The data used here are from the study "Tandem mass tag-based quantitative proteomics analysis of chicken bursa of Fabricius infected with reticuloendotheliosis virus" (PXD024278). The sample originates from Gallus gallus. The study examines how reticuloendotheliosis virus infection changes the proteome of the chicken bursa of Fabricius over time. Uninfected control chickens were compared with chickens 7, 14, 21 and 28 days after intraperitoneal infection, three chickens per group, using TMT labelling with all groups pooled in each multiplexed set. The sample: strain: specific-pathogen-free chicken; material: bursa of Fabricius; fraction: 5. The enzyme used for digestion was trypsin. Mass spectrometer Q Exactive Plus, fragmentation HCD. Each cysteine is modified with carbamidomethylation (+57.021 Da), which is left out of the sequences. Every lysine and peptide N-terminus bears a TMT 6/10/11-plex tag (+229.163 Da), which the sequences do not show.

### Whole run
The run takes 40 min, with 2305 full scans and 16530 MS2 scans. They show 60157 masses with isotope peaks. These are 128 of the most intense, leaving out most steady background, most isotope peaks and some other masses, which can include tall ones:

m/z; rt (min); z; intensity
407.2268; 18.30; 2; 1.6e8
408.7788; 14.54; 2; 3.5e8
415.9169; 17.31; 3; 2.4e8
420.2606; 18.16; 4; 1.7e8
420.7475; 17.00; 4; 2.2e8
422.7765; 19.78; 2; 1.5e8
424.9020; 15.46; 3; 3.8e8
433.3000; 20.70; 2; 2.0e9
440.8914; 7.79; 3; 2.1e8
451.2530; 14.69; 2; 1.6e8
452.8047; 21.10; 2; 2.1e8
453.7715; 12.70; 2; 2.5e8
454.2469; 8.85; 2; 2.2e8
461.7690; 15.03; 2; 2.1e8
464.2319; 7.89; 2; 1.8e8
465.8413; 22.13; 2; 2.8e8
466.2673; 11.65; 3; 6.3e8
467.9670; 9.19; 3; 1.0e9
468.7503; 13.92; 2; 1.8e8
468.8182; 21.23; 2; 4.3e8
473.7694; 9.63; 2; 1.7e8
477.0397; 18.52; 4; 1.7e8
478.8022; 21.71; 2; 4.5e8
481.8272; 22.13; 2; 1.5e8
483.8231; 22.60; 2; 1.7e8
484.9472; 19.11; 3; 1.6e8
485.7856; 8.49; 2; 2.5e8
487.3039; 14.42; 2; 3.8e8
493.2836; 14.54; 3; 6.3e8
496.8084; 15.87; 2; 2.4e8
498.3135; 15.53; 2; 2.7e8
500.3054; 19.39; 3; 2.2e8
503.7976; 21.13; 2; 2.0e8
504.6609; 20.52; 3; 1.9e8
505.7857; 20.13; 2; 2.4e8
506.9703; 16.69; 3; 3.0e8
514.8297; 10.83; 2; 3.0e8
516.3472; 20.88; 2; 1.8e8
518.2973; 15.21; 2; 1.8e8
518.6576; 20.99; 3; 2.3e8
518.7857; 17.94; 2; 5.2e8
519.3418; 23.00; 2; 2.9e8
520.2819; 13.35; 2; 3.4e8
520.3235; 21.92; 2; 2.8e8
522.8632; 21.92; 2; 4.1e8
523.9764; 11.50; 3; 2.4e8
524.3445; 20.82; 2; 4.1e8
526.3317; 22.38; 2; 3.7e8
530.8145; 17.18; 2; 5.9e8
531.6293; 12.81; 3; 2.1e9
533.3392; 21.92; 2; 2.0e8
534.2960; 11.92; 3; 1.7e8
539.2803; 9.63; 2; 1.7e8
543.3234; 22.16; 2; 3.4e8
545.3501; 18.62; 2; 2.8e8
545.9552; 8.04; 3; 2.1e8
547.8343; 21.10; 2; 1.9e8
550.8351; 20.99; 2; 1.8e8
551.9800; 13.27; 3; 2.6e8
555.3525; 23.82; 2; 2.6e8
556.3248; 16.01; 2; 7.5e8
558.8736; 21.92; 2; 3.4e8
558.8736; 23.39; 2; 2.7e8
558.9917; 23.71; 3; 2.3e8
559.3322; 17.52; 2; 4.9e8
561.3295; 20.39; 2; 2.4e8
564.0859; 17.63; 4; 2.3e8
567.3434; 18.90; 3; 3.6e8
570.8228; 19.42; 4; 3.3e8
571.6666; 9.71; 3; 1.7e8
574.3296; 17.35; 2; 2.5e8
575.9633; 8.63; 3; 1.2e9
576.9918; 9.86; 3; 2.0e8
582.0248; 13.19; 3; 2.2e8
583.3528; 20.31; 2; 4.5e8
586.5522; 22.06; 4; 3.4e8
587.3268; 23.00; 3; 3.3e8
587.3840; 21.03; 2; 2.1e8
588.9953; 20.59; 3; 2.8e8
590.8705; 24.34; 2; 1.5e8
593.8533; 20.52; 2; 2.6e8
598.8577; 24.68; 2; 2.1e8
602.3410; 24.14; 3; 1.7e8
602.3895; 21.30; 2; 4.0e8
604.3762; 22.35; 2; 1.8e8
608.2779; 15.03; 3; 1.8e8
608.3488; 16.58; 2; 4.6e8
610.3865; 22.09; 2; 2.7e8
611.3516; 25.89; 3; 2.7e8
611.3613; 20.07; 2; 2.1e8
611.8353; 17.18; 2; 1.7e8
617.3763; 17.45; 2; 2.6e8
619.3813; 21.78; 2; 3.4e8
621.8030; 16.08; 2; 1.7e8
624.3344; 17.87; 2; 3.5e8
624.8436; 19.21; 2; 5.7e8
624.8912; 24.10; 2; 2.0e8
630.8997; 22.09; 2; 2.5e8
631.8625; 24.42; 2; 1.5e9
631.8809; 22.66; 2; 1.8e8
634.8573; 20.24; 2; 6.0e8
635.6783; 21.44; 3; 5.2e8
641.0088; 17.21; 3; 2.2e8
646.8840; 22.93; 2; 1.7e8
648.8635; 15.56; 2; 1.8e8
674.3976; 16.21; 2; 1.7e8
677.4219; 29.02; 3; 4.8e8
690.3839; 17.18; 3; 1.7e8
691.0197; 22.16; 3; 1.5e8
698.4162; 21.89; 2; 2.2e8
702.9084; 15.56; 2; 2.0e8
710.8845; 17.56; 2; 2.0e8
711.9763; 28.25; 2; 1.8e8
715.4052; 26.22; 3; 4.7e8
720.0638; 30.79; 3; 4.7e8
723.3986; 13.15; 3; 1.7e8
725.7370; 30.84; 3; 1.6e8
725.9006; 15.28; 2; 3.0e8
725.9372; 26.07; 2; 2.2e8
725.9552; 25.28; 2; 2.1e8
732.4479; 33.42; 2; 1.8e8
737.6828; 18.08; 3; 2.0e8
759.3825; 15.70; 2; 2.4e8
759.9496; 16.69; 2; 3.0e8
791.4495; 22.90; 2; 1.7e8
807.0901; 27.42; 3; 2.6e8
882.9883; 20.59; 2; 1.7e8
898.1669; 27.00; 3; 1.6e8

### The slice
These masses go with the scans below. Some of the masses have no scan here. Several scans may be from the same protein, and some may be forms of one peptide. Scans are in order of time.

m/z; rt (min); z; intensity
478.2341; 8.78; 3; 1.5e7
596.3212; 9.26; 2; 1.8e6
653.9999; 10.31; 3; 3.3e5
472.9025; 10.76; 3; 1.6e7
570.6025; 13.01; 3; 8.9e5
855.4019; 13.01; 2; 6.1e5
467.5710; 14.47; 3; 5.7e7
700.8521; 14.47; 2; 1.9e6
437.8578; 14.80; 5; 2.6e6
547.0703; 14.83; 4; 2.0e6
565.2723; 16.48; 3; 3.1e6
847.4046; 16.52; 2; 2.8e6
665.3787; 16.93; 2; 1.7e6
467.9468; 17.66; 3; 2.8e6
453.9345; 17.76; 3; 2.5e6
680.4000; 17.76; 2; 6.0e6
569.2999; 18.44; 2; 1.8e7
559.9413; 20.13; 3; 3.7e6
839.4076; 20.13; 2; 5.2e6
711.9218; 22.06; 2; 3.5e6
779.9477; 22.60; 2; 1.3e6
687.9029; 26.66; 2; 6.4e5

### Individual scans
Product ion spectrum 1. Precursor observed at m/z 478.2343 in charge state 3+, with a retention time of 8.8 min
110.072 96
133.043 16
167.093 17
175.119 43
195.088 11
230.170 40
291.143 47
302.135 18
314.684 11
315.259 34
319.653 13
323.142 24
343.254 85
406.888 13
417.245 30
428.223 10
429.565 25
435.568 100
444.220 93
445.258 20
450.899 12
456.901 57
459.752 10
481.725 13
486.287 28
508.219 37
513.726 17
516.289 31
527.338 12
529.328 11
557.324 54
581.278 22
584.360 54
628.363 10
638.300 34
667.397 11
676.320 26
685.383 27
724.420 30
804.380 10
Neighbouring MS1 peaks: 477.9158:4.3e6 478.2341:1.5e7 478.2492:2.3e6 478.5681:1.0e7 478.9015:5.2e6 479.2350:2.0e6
Peptide call: IPSGM(+15.99)GHGM(+15.99)ER, 99%
Protein: Heterogeneous nuclear ribonucleoprotein M (HNRNPM, A0A8V1AIA0)
Interpreted peaks:
  110.072 immonium H
  175.119 y1
  230.170 intact tag
  291.143 y5-64(2+)
  315.259 a1
  323.142 y5(2+)
  343.254 b1
  444.220 y4-64
  456.901 p-64(3+)
  508.219 y4
  527.338 b3
  581.278 y5-64
  584.360 b4
  638.300 y6-64
  667.397 b5-64
  724.420 b6-64

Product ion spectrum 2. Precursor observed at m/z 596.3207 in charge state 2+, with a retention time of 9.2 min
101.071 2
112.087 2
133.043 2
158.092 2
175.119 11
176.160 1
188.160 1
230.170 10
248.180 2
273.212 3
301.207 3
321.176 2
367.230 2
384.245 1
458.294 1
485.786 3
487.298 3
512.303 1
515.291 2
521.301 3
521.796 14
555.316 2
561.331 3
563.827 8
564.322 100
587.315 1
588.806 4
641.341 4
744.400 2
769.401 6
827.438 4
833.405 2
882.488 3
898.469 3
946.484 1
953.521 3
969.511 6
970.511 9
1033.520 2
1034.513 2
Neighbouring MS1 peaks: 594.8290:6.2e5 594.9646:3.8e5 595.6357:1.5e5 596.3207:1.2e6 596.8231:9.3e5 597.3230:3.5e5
Peptide call: AM(+15.99)QEQLAR, 90%
Protein: UTP14A small subunit processome component (UTP14A, A0A8V0YPS6)
Interpreted peaks:
  101.071 immonium Q
  112.087 immonium R-17
  158.092 y1-17
  175.119 y1
  230.170 intact tag
  273.212 a1
  301.207 b1
  384.245 b2-64
  487.298 y4
  512.303 b3-64
  564.322 p-64(2+)
  587.315 p-18(2+)
  641.341 b4-64
  744.400 y6
  769.401 b5-64
  827.438 y7-64
  833.405 b5
  882.488 b6-64
  946.484 b6
  953.521 b7-64

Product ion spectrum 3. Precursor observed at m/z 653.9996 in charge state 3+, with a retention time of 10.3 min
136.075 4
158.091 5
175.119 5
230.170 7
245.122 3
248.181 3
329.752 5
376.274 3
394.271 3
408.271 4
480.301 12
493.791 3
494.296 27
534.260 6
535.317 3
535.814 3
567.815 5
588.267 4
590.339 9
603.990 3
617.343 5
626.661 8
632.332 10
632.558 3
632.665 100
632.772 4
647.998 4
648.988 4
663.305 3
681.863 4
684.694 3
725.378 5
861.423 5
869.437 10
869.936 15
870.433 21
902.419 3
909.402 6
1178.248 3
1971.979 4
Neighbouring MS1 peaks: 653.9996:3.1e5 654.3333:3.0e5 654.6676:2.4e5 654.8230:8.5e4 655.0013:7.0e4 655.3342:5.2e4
Peptide call: KVEGDM(+15.99)YESANSR, 99%
Protein: histone acetyltransferase (CREBBP, A0A8V0YW69)
Interpreted peaks:
  136.075 immonium Y
  158.091 y1-17
  175.119 y1
  230.170 intact tag
  245.122 y2-17
  408.271 b3(2+)
  494.296 b5(2+)
  534.260 y5
  567.815 b6(2+)
  632.665 p-64(3+)
  647.998 p-18(3+)
  663.305 y6
  909.402 y8-64

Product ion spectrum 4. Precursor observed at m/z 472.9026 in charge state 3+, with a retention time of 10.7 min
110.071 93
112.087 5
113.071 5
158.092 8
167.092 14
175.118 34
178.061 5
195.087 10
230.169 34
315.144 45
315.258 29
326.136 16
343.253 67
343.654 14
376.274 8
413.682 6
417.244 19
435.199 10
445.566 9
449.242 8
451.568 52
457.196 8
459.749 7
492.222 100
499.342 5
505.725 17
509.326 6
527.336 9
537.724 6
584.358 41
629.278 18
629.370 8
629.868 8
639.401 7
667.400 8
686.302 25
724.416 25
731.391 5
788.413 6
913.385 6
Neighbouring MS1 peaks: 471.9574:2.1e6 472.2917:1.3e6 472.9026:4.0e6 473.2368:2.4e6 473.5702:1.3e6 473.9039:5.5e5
Compared with scan 1, this peptide measures about 16.00 Da lighter. Shared peaks include scan 1's b1, b3, b4 and y1. Shifted by that mass, divided by the ion's charge: that scan's y4 to 492.222, y5(2+) to 315.144.
Peptide call: IPSGM(+15.99)GHGMER, 99%
Protein: Heterogeneous nuclear ribonucleoprotein M (HNRNPM, A0A8V1AIA0)
Interpreted peaks:
  110.071 immonium H
  112.087 immonium R-17
  158.092 y1-17
  167.092 int GH-28
  175.118 y1
  195.087 int GH
  230.169 intact tag
  315.144 y5(2+)
  315.258 a1
  343.253 b1
  343.654 y6(2+)
  435.199 y3
  451.568 p-64(3+)
  492.222 y4
  499.342 a3
  505.725 y10-64(2+)
  509.326 b3-18
  527.336 b3
  537.724 y10(2+)
  584.358 b4
  629.278 y5
  686.302 y6
  724.416 b6-64
  731.391 b5
  788.413 b6
  913.385 y9-64

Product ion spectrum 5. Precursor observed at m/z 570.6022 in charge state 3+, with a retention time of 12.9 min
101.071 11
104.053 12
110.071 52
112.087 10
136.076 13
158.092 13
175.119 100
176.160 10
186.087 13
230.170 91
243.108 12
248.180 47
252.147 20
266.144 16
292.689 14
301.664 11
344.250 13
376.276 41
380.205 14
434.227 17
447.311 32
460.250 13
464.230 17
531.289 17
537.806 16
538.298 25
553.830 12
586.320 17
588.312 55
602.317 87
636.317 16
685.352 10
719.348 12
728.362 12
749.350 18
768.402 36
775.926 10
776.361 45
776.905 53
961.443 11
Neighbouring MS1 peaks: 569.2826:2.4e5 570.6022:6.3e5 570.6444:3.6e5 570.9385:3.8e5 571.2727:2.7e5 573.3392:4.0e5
Peptide call: M(+15.99)GPAM(+15.99)GQGMGAGIDR, 99%
Protein: Heterogeneous nuclear ribonucleoprotein M (HNRNPM, A0A8V1AIA0)
Interpreted peaks:
  101.071 immonium Q
  104.053 immonium M
  112.087 immonium R-17
  158.092 y1-17
  175.119 y1
  186.087 int GAG
  230.170 intact tag
  243.108 int GQG
  266.144 y5(2+)
  434.227 b2
  460.250 y4
  588.312 y6
  602.317 b4
  685.352 b5-64
  719.348 y7
  749.350 b5
  776.361 y8
  961.443 y10

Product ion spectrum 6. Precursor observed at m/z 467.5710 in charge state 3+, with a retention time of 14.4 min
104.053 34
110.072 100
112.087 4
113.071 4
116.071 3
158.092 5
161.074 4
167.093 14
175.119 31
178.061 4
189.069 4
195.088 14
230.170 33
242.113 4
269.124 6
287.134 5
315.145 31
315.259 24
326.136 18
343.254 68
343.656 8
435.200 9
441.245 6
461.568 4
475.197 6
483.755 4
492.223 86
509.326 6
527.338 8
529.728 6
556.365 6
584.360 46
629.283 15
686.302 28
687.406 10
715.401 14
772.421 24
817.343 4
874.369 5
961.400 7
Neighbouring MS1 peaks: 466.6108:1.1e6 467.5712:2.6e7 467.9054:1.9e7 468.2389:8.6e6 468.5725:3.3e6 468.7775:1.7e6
Compared with scan 4, this peptide measures about 15.99 Da lighter. The peaks in common include scan 4's b4, y1, y3, y4, y5, y5(2+), y6 and y6(2+). Moved by the same mass, divided by the ion's charge: scan 4's b5 to 715.401, b6 to 772.421, y10(2+) to 529.728.
Peptide call: IPSGMGHGMER, 99%
Protein: Heterogeneous nuclear ribonucleoprotein M (HNRNPM, A0A8V1AIA0)
Interpreted peaks:
  104.053 immonium M
  110.072 immonium H
  112.087 immonium R-17
  158.092 y1-17
  161.074 int GM-28
  167.093 int GH-28
  175.119 y1
  189.069 int GM
  195.088 int GH
  230.170 intact tag
  242.113 int PSG
  287.134 y2-17
  315.145 y5(2+)
  315.259 a1
  343.254 b1
  343.656 y6(2+)
  435.200 y3
  461.568 p-18(3+)
  475.197 y4-17
  483.755 b8(2+)
  492.223 y4
  509.326 b3-18
  527.338 b3
  529.728 y10(2+)
  556.365 a4
  584.360 b4
  629.283 y5
  686.302 y6
  687.406 a5
  715.401 b5
  772.421 b6
  817.343 y7
  874.369 y8
  961.400 y9

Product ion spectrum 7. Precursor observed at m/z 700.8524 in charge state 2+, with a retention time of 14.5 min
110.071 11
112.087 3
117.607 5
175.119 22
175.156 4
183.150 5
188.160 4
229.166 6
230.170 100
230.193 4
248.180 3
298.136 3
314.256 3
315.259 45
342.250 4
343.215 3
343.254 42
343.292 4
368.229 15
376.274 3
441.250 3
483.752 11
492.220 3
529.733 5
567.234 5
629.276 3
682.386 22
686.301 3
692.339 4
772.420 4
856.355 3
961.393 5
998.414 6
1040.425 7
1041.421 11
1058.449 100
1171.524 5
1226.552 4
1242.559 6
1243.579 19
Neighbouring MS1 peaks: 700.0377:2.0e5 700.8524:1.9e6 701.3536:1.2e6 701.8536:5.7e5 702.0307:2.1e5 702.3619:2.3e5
Same neutral mass as scan 6, at another charge and at about the same time. Recurring here: that scan's b6, b8(2+), y1, y4, y5, y6, y9 and y10(2+).
Peptide call: IPSGMGHGMER, 99%
Protein: Heterogeneous nuclear ribonucleoprotein M (HNRNPM, A0A8V1AIA0)
Interpreted peaks:
  110.071 immonium H
  112.087 immonium R-17
  175.119 y1
  230.170 intact tag
  315.259 a1
  343.254 b1
  483.752 b8(2+)
  492.220 y4
  529.733 y10(2+)
  567.234 int PSGMGH
  629.276 y5
  686.301 y6
  692.339 p-17(2+)
  772.420 b6
  856.355 y8-18
  961.393 y9
  1040.425 y10-18
  1041.421 y10-17
  1058.449 y10

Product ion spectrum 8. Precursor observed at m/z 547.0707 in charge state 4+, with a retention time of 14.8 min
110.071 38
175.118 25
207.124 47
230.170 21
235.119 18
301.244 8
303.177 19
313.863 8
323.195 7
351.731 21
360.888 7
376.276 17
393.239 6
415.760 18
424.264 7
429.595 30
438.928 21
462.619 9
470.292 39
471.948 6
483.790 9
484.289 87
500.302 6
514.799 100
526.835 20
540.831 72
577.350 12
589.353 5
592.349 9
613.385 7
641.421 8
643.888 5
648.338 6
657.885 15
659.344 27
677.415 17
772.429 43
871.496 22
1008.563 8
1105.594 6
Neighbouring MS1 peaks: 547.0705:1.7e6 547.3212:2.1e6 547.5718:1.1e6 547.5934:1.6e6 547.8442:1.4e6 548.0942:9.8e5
Peptide call: KDQHLPHVIINEQR, 99%
Protein: UTP14A small subunit processome component (UTP14A, A0A8V0YPS6)
Interpreted peaks:
  110.071 immonium H
  175.118 y1
  207.124 int PH-28
  230.170 intact tag
  235.119 int PH
  303.177 y2
  323.195 b4(3+)
  351.731 b2(2+)
  360.888 b5(3+)
  393.239 b6(3+)
  415.760 b3(2+)
  438.928 b7(3+)
  471.948 b8(3+)
  484.289 b4(2+)
  540.831 b5(2+)
  589.353 b6(2+)
  657.885 b7(2+)
  659.344 y5
  772.429 y6
  871.496 y7
  1008.563 y8
  1105.594 y9

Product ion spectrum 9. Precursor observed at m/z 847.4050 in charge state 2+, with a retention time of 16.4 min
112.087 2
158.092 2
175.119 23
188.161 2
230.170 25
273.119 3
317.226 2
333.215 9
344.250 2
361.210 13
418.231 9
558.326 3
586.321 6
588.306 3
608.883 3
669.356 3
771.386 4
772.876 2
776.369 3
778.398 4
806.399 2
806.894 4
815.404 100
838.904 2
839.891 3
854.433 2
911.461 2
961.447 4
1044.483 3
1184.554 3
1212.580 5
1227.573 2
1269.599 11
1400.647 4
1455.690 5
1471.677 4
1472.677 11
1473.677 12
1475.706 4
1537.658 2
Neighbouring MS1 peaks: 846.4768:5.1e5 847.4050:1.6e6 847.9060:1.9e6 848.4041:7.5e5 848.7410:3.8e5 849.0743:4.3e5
Relative to scan 5, the neutral mass is about 15.99 Da lighter. Shared peaks include scan 5's y1, y6, y8 and y10. Shifted by that mass: that scan's b2 to 418.231, b4 to 586.321.
Peptide call: MGPAM(+15.99)GQGMGAGIDR, 99%
Protein: Heterogeneous nuclear ribonucleoprotein M (HNRNPM, A0A8V1AIA0)
Interpreted peaks:
  112.087 immonium R-17
  158.092 y1-17
  175.119 y1
  230.170 intact tag
  273.119 y2-17
  333.215 a1
  361.210 b1
  418.231 b2
  558.326 a4
  586.321 b4
  588.306 y6
  669.356 b5-64
  776.369 y8
  815.404 p-64(2+)
  854.433 b7-64
  911.461 b8-64
  961.447 y10
  1044.483 y11-64
  1212.580 y13-64
  1227.573 b12-64
  1269.599 y14-64
  1455.690 b14-64

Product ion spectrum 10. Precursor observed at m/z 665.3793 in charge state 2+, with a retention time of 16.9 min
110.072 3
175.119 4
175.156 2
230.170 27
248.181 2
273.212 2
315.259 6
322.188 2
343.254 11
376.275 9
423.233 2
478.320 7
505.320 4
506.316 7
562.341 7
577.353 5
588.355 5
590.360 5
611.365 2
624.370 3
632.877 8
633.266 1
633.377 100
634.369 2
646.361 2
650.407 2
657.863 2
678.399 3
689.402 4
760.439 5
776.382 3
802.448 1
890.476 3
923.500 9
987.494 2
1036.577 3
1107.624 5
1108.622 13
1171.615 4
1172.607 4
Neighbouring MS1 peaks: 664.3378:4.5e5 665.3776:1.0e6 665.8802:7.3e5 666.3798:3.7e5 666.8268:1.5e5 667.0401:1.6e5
Peptide call: LYATM(+15.99)EK, 99%
Protein: histone acetyltransferase (CREBBP, A0A8V0YW69)
Interpreted peaks:
  230.170 intact tag
  315.259 a1
  343.254 b1
  376.275 y1
  478.320 a2
  505.320 y2
  506.316 b2
  577.353 b3
  588.355 y3-64
  633.377 p-64(2+)
  650.407 a4
  678.399 b4
  689.402 y4-64
  760.439 y5-64
  890.476 b6-64
  923.500 y6-64
  987.494 y6

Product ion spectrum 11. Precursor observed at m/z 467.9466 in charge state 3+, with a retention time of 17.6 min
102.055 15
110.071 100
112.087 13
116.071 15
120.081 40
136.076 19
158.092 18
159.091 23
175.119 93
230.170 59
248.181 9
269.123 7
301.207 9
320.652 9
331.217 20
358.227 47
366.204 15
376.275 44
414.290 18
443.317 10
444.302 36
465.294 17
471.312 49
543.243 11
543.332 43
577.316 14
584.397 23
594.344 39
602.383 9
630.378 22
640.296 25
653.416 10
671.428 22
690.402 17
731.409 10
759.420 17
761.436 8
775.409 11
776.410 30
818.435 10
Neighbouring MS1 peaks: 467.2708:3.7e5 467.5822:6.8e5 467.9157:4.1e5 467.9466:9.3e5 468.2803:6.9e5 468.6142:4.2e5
Peptide call: QIISHW(+31.99)K, 90%
Protein: histone acetyltransferase (CREBBP, A0A8V0YW69)
Interpreted peaks:
  110.071 immonium H
  159.091 immonium W
  230.170 intact tag
  358.227 b1
  366.204 y3(2+)
  376.275 y1
  443.317 a2
  471.312 b2
  577.316 y2-17
  584.397 b3
  594.344 y2
  653.416 b4-18
  671.428 b4
  731.409 y3
  818.435 y4

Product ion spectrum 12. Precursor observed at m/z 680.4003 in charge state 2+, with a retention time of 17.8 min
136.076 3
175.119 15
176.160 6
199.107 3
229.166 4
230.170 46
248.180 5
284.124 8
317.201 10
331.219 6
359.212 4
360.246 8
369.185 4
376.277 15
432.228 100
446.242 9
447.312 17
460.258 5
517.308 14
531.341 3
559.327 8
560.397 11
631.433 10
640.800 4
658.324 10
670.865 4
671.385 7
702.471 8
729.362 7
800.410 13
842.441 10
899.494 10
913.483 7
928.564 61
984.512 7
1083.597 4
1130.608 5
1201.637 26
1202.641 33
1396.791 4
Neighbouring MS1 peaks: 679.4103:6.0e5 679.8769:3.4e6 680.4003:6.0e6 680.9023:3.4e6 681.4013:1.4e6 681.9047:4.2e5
Peptide call: SDPEAALAK, 99%
Protein: UTP14A small subunit processome component (UTP14A, A0A8V0YPS6)
Interpreted peaks:
  230.170 intact tag
  317.201 b1
  376.277 y1
  432.228 b2
  447.312 y2
  560.397 y3
  631.433 y4
  658.324 b4
  671.385 p-18(2+)
  702.471 y5
  729.362 b5
  913.483 b7
  928.564 y7
  984.512 b8

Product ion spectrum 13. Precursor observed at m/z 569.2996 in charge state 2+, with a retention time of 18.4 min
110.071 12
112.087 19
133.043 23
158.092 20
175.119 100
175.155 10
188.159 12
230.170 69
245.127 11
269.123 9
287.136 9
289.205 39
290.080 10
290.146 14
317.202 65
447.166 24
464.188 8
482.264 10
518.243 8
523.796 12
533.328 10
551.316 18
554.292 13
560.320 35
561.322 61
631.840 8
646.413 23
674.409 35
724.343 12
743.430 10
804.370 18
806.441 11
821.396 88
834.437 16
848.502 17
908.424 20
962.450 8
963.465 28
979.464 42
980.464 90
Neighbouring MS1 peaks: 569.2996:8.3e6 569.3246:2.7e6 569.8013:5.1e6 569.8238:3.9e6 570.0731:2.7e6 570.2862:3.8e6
Peptide call: SPFLCER, 99%
Protein: Thioredoxin domain-containing protein 9 (TXNDC9, A0A8V0YVE0)
Interpreted peaks:
  112.087 immonium R-17
  133.043 immonium C(cam)
  158.092 y1-17
  175.119 y1
  230.170 intact tag
  245.127 int PF
  287.136 y2-17
  289.205 a1
  290.080 int CE
  317.202 b1
  447.166 y3-17
  464.188 y3
  518.243 int PFLC
  533.328 a3
  561.322 b3
  646.413 a4
  674.409 b4
  724.343 y5
  804.370 y6-17
  806.441 a5
  821.396 y6
  834.437 b5

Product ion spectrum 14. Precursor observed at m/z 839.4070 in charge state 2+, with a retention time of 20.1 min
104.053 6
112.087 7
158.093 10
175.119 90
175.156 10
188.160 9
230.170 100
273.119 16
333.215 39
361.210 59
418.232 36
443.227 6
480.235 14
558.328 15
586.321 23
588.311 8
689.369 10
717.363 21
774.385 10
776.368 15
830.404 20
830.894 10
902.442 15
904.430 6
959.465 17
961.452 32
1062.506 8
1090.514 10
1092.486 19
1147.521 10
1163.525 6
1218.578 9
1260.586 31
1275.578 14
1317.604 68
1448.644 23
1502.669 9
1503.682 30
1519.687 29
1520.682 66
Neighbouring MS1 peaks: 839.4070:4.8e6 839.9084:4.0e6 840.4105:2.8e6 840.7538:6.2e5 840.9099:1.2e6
Relative to scan 9, the neutral mass is about 16.00 Da lighter. Recurring here: scan 9's b1, b2, b4, y1, y6, y8 and y10.
Peptide call: MGPAMGQGMGAGIDR, 99%
Protein: Heterogeneous nuclear ribonucleoprotein M (HNRNPM, A0A8V1AIA0)
Interpreted peaks:
  104.053 immonium M
  112.087 immonium R-17
  158.093 y1-17
  175.119 y1
  230.170 intact tag
  273.119 y2-17
  333.215 a1
  361.210 b1
  418.232 b2
  443.227 y4-17
  558.328 a4
  586.321 b4
  588.311 y6
  689.369 a5
  717.363 b5
  774.385 b6
  776.368 y8
  830.404 p-18(2+)
  830.894 p-17(2+)
  902.442 b7
  904.430 y9
  959.465 b8
  961.452 y10
  1062.506 a9
  1090.514 b9
  1092.486 y11
  1147.521 b10
  1163.525 y12
  1218.578 b11
  1260.586 y13
  1275.578 b12
  1317.604 y14
  1503.682 b14

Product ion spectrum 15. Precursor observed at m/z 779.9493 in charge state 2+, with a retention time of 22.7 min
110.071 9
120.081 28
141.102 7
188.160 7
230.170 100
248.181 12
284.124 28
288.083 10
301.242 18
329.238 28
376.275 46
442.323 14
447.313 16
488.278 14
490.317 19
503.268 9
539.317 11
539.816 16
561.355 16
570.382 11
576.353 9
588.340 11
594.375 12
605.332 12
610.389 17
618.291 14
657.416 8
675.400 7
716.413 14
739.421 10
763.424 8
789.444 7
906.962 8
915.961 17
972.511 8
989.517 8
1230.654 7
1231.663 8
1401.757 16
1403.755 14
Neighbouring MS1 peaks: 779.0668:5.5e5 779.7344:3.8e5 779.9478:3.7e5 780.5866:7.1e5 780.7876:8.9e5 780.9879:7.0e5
Peptide call: VLQSYYEAK, 99%
Protein: UTP14A small subunit processome component (UTP14A, A0A8V0YPS6)
Interpreted peaks:
  230.170 intact tag
  301.242 a1
  329.238 b1
  376.275 y1
  442.323 b2
  447.313 y2
  570.382 b3
  576.353 y3
  657.416 b4
  739.421 y4
  989.517 y6
  1230.654 y8
  1231.663 y8 iso1

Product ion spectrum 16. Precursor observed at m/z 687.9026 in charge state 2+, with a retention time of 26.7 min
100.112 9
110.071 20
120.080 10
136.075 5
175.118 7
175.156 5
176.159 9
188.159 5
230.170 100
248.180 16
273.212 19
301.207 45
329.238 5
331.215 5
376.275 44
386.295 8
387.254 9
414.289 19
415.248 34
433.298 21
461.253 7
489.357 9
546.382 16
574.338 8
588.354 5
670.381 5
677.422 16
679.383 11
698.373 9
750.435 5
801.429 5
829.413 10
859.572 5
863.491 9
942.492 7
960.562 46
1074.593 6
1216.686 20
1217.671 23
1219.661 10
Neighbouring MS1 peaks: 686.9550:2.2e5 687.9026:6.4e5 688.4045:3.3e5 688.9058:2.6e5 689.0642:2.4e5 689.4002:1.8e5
Peptide call: ANPWMLGK, 99%
Protein: UTP14A small subunit processome component (UTP14A, A0A8V0YPS6)
Interpreted peaks:
  230.170 intact tag
  273.212 a1
  301.207 b1
  376.275 y1
  387.254 a2
  415.248 b2
  433.298 y2
  546.382 y3
  670.381 a4
  677.422 y4
  679.383 p-17(2+)
  698.373 b4
  801.429 a5
  829.413 b5
  863.491 y5
  942.492 b6
  960.562 y6
  1074.593 y7

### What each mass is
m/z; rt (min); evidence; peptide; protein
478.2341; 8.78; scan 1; IPSGM(+15.99)GHGM(+15.99)ER; HNRNPM
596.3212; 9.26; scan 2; AM(+15.99)QEQLAR; UTP14A
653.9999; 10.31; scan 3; KVEGDM(+15.99)YESANSR; CREBBP
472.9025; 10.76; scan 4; IPSGM(+15.99)GHGMER; HNRNPM
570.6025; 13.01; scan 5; M(+15.99)GPAM(+15.99)GQGMGAGIDR; HNRNPM
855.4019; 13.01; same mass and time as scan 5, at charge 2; M(+15.99)GPAM(+15.99)GQGMGAGIDR; HNRNPM
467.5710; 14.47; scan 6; IPSGMGHGMER; HNRNPM
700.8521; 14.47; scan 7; IPSGMGHGMER; HNRNPM
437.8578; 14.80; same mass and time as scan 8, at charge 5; KDQHLPHVIINEQR; UTP14A
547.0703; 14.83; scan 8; KDQHLPHVIINEQR; UTP14A
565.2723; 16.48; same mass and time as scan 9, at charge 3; MGPAM(+15.99)GQGMGAGIDR; HNRNPM
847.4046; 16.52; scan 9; MGPAM(+15.99)GQGMGAGIDR; HNRNPM
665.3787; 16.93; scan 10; LYATM(+15.99)EK; CREBBP
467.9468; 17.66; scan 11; QIISHW(+31.99)K; CREBBP
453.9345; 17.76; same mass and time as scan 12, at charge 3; SDPEAALAK; UTP14A
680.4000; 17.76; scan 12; SDPEAALAK; UTP14A
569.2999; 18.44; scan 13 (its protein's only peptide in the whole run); SPFLCER; TXNDC9 (rests on one peptide)
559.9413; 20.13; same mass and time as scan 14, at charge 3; MGPAMGQGMGAGIDR; HNRNPM
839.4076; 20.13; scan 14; MGPAMGQGMGAGIDR; HNRNPM
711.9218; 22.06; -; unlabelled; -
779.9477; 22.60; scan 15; VLQSYYEAK; UTP14A
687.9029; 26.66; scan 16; ANPWMLGK; UTP14A

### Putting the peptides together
- Scans 1, 4, 5, 6, 7, 9 and 14: 2 peptides of Heterogeneous nuclear ribonucleoprotein M (HNRNPM, A0A8V1AIA0). These scans cover residues 467-477 and 638-652 of its 772 residues.
- Scans 2, 8, 12, 15 and 16: 5 peptides of UTP14A small subunit processome component (UTP14A, A0A8V0YPS6). These scans cover residues 247-255, 289-297, 337-344, 384-391 and 672-685 of its 783 residues.
- Scans 3, 10 and 11: 3 peptides of histone acetyltransferase (CREBBP, A0A8V0YW69). These scans cover residues 417-423, 637-649 and 1645-1651 of its 2472 residues.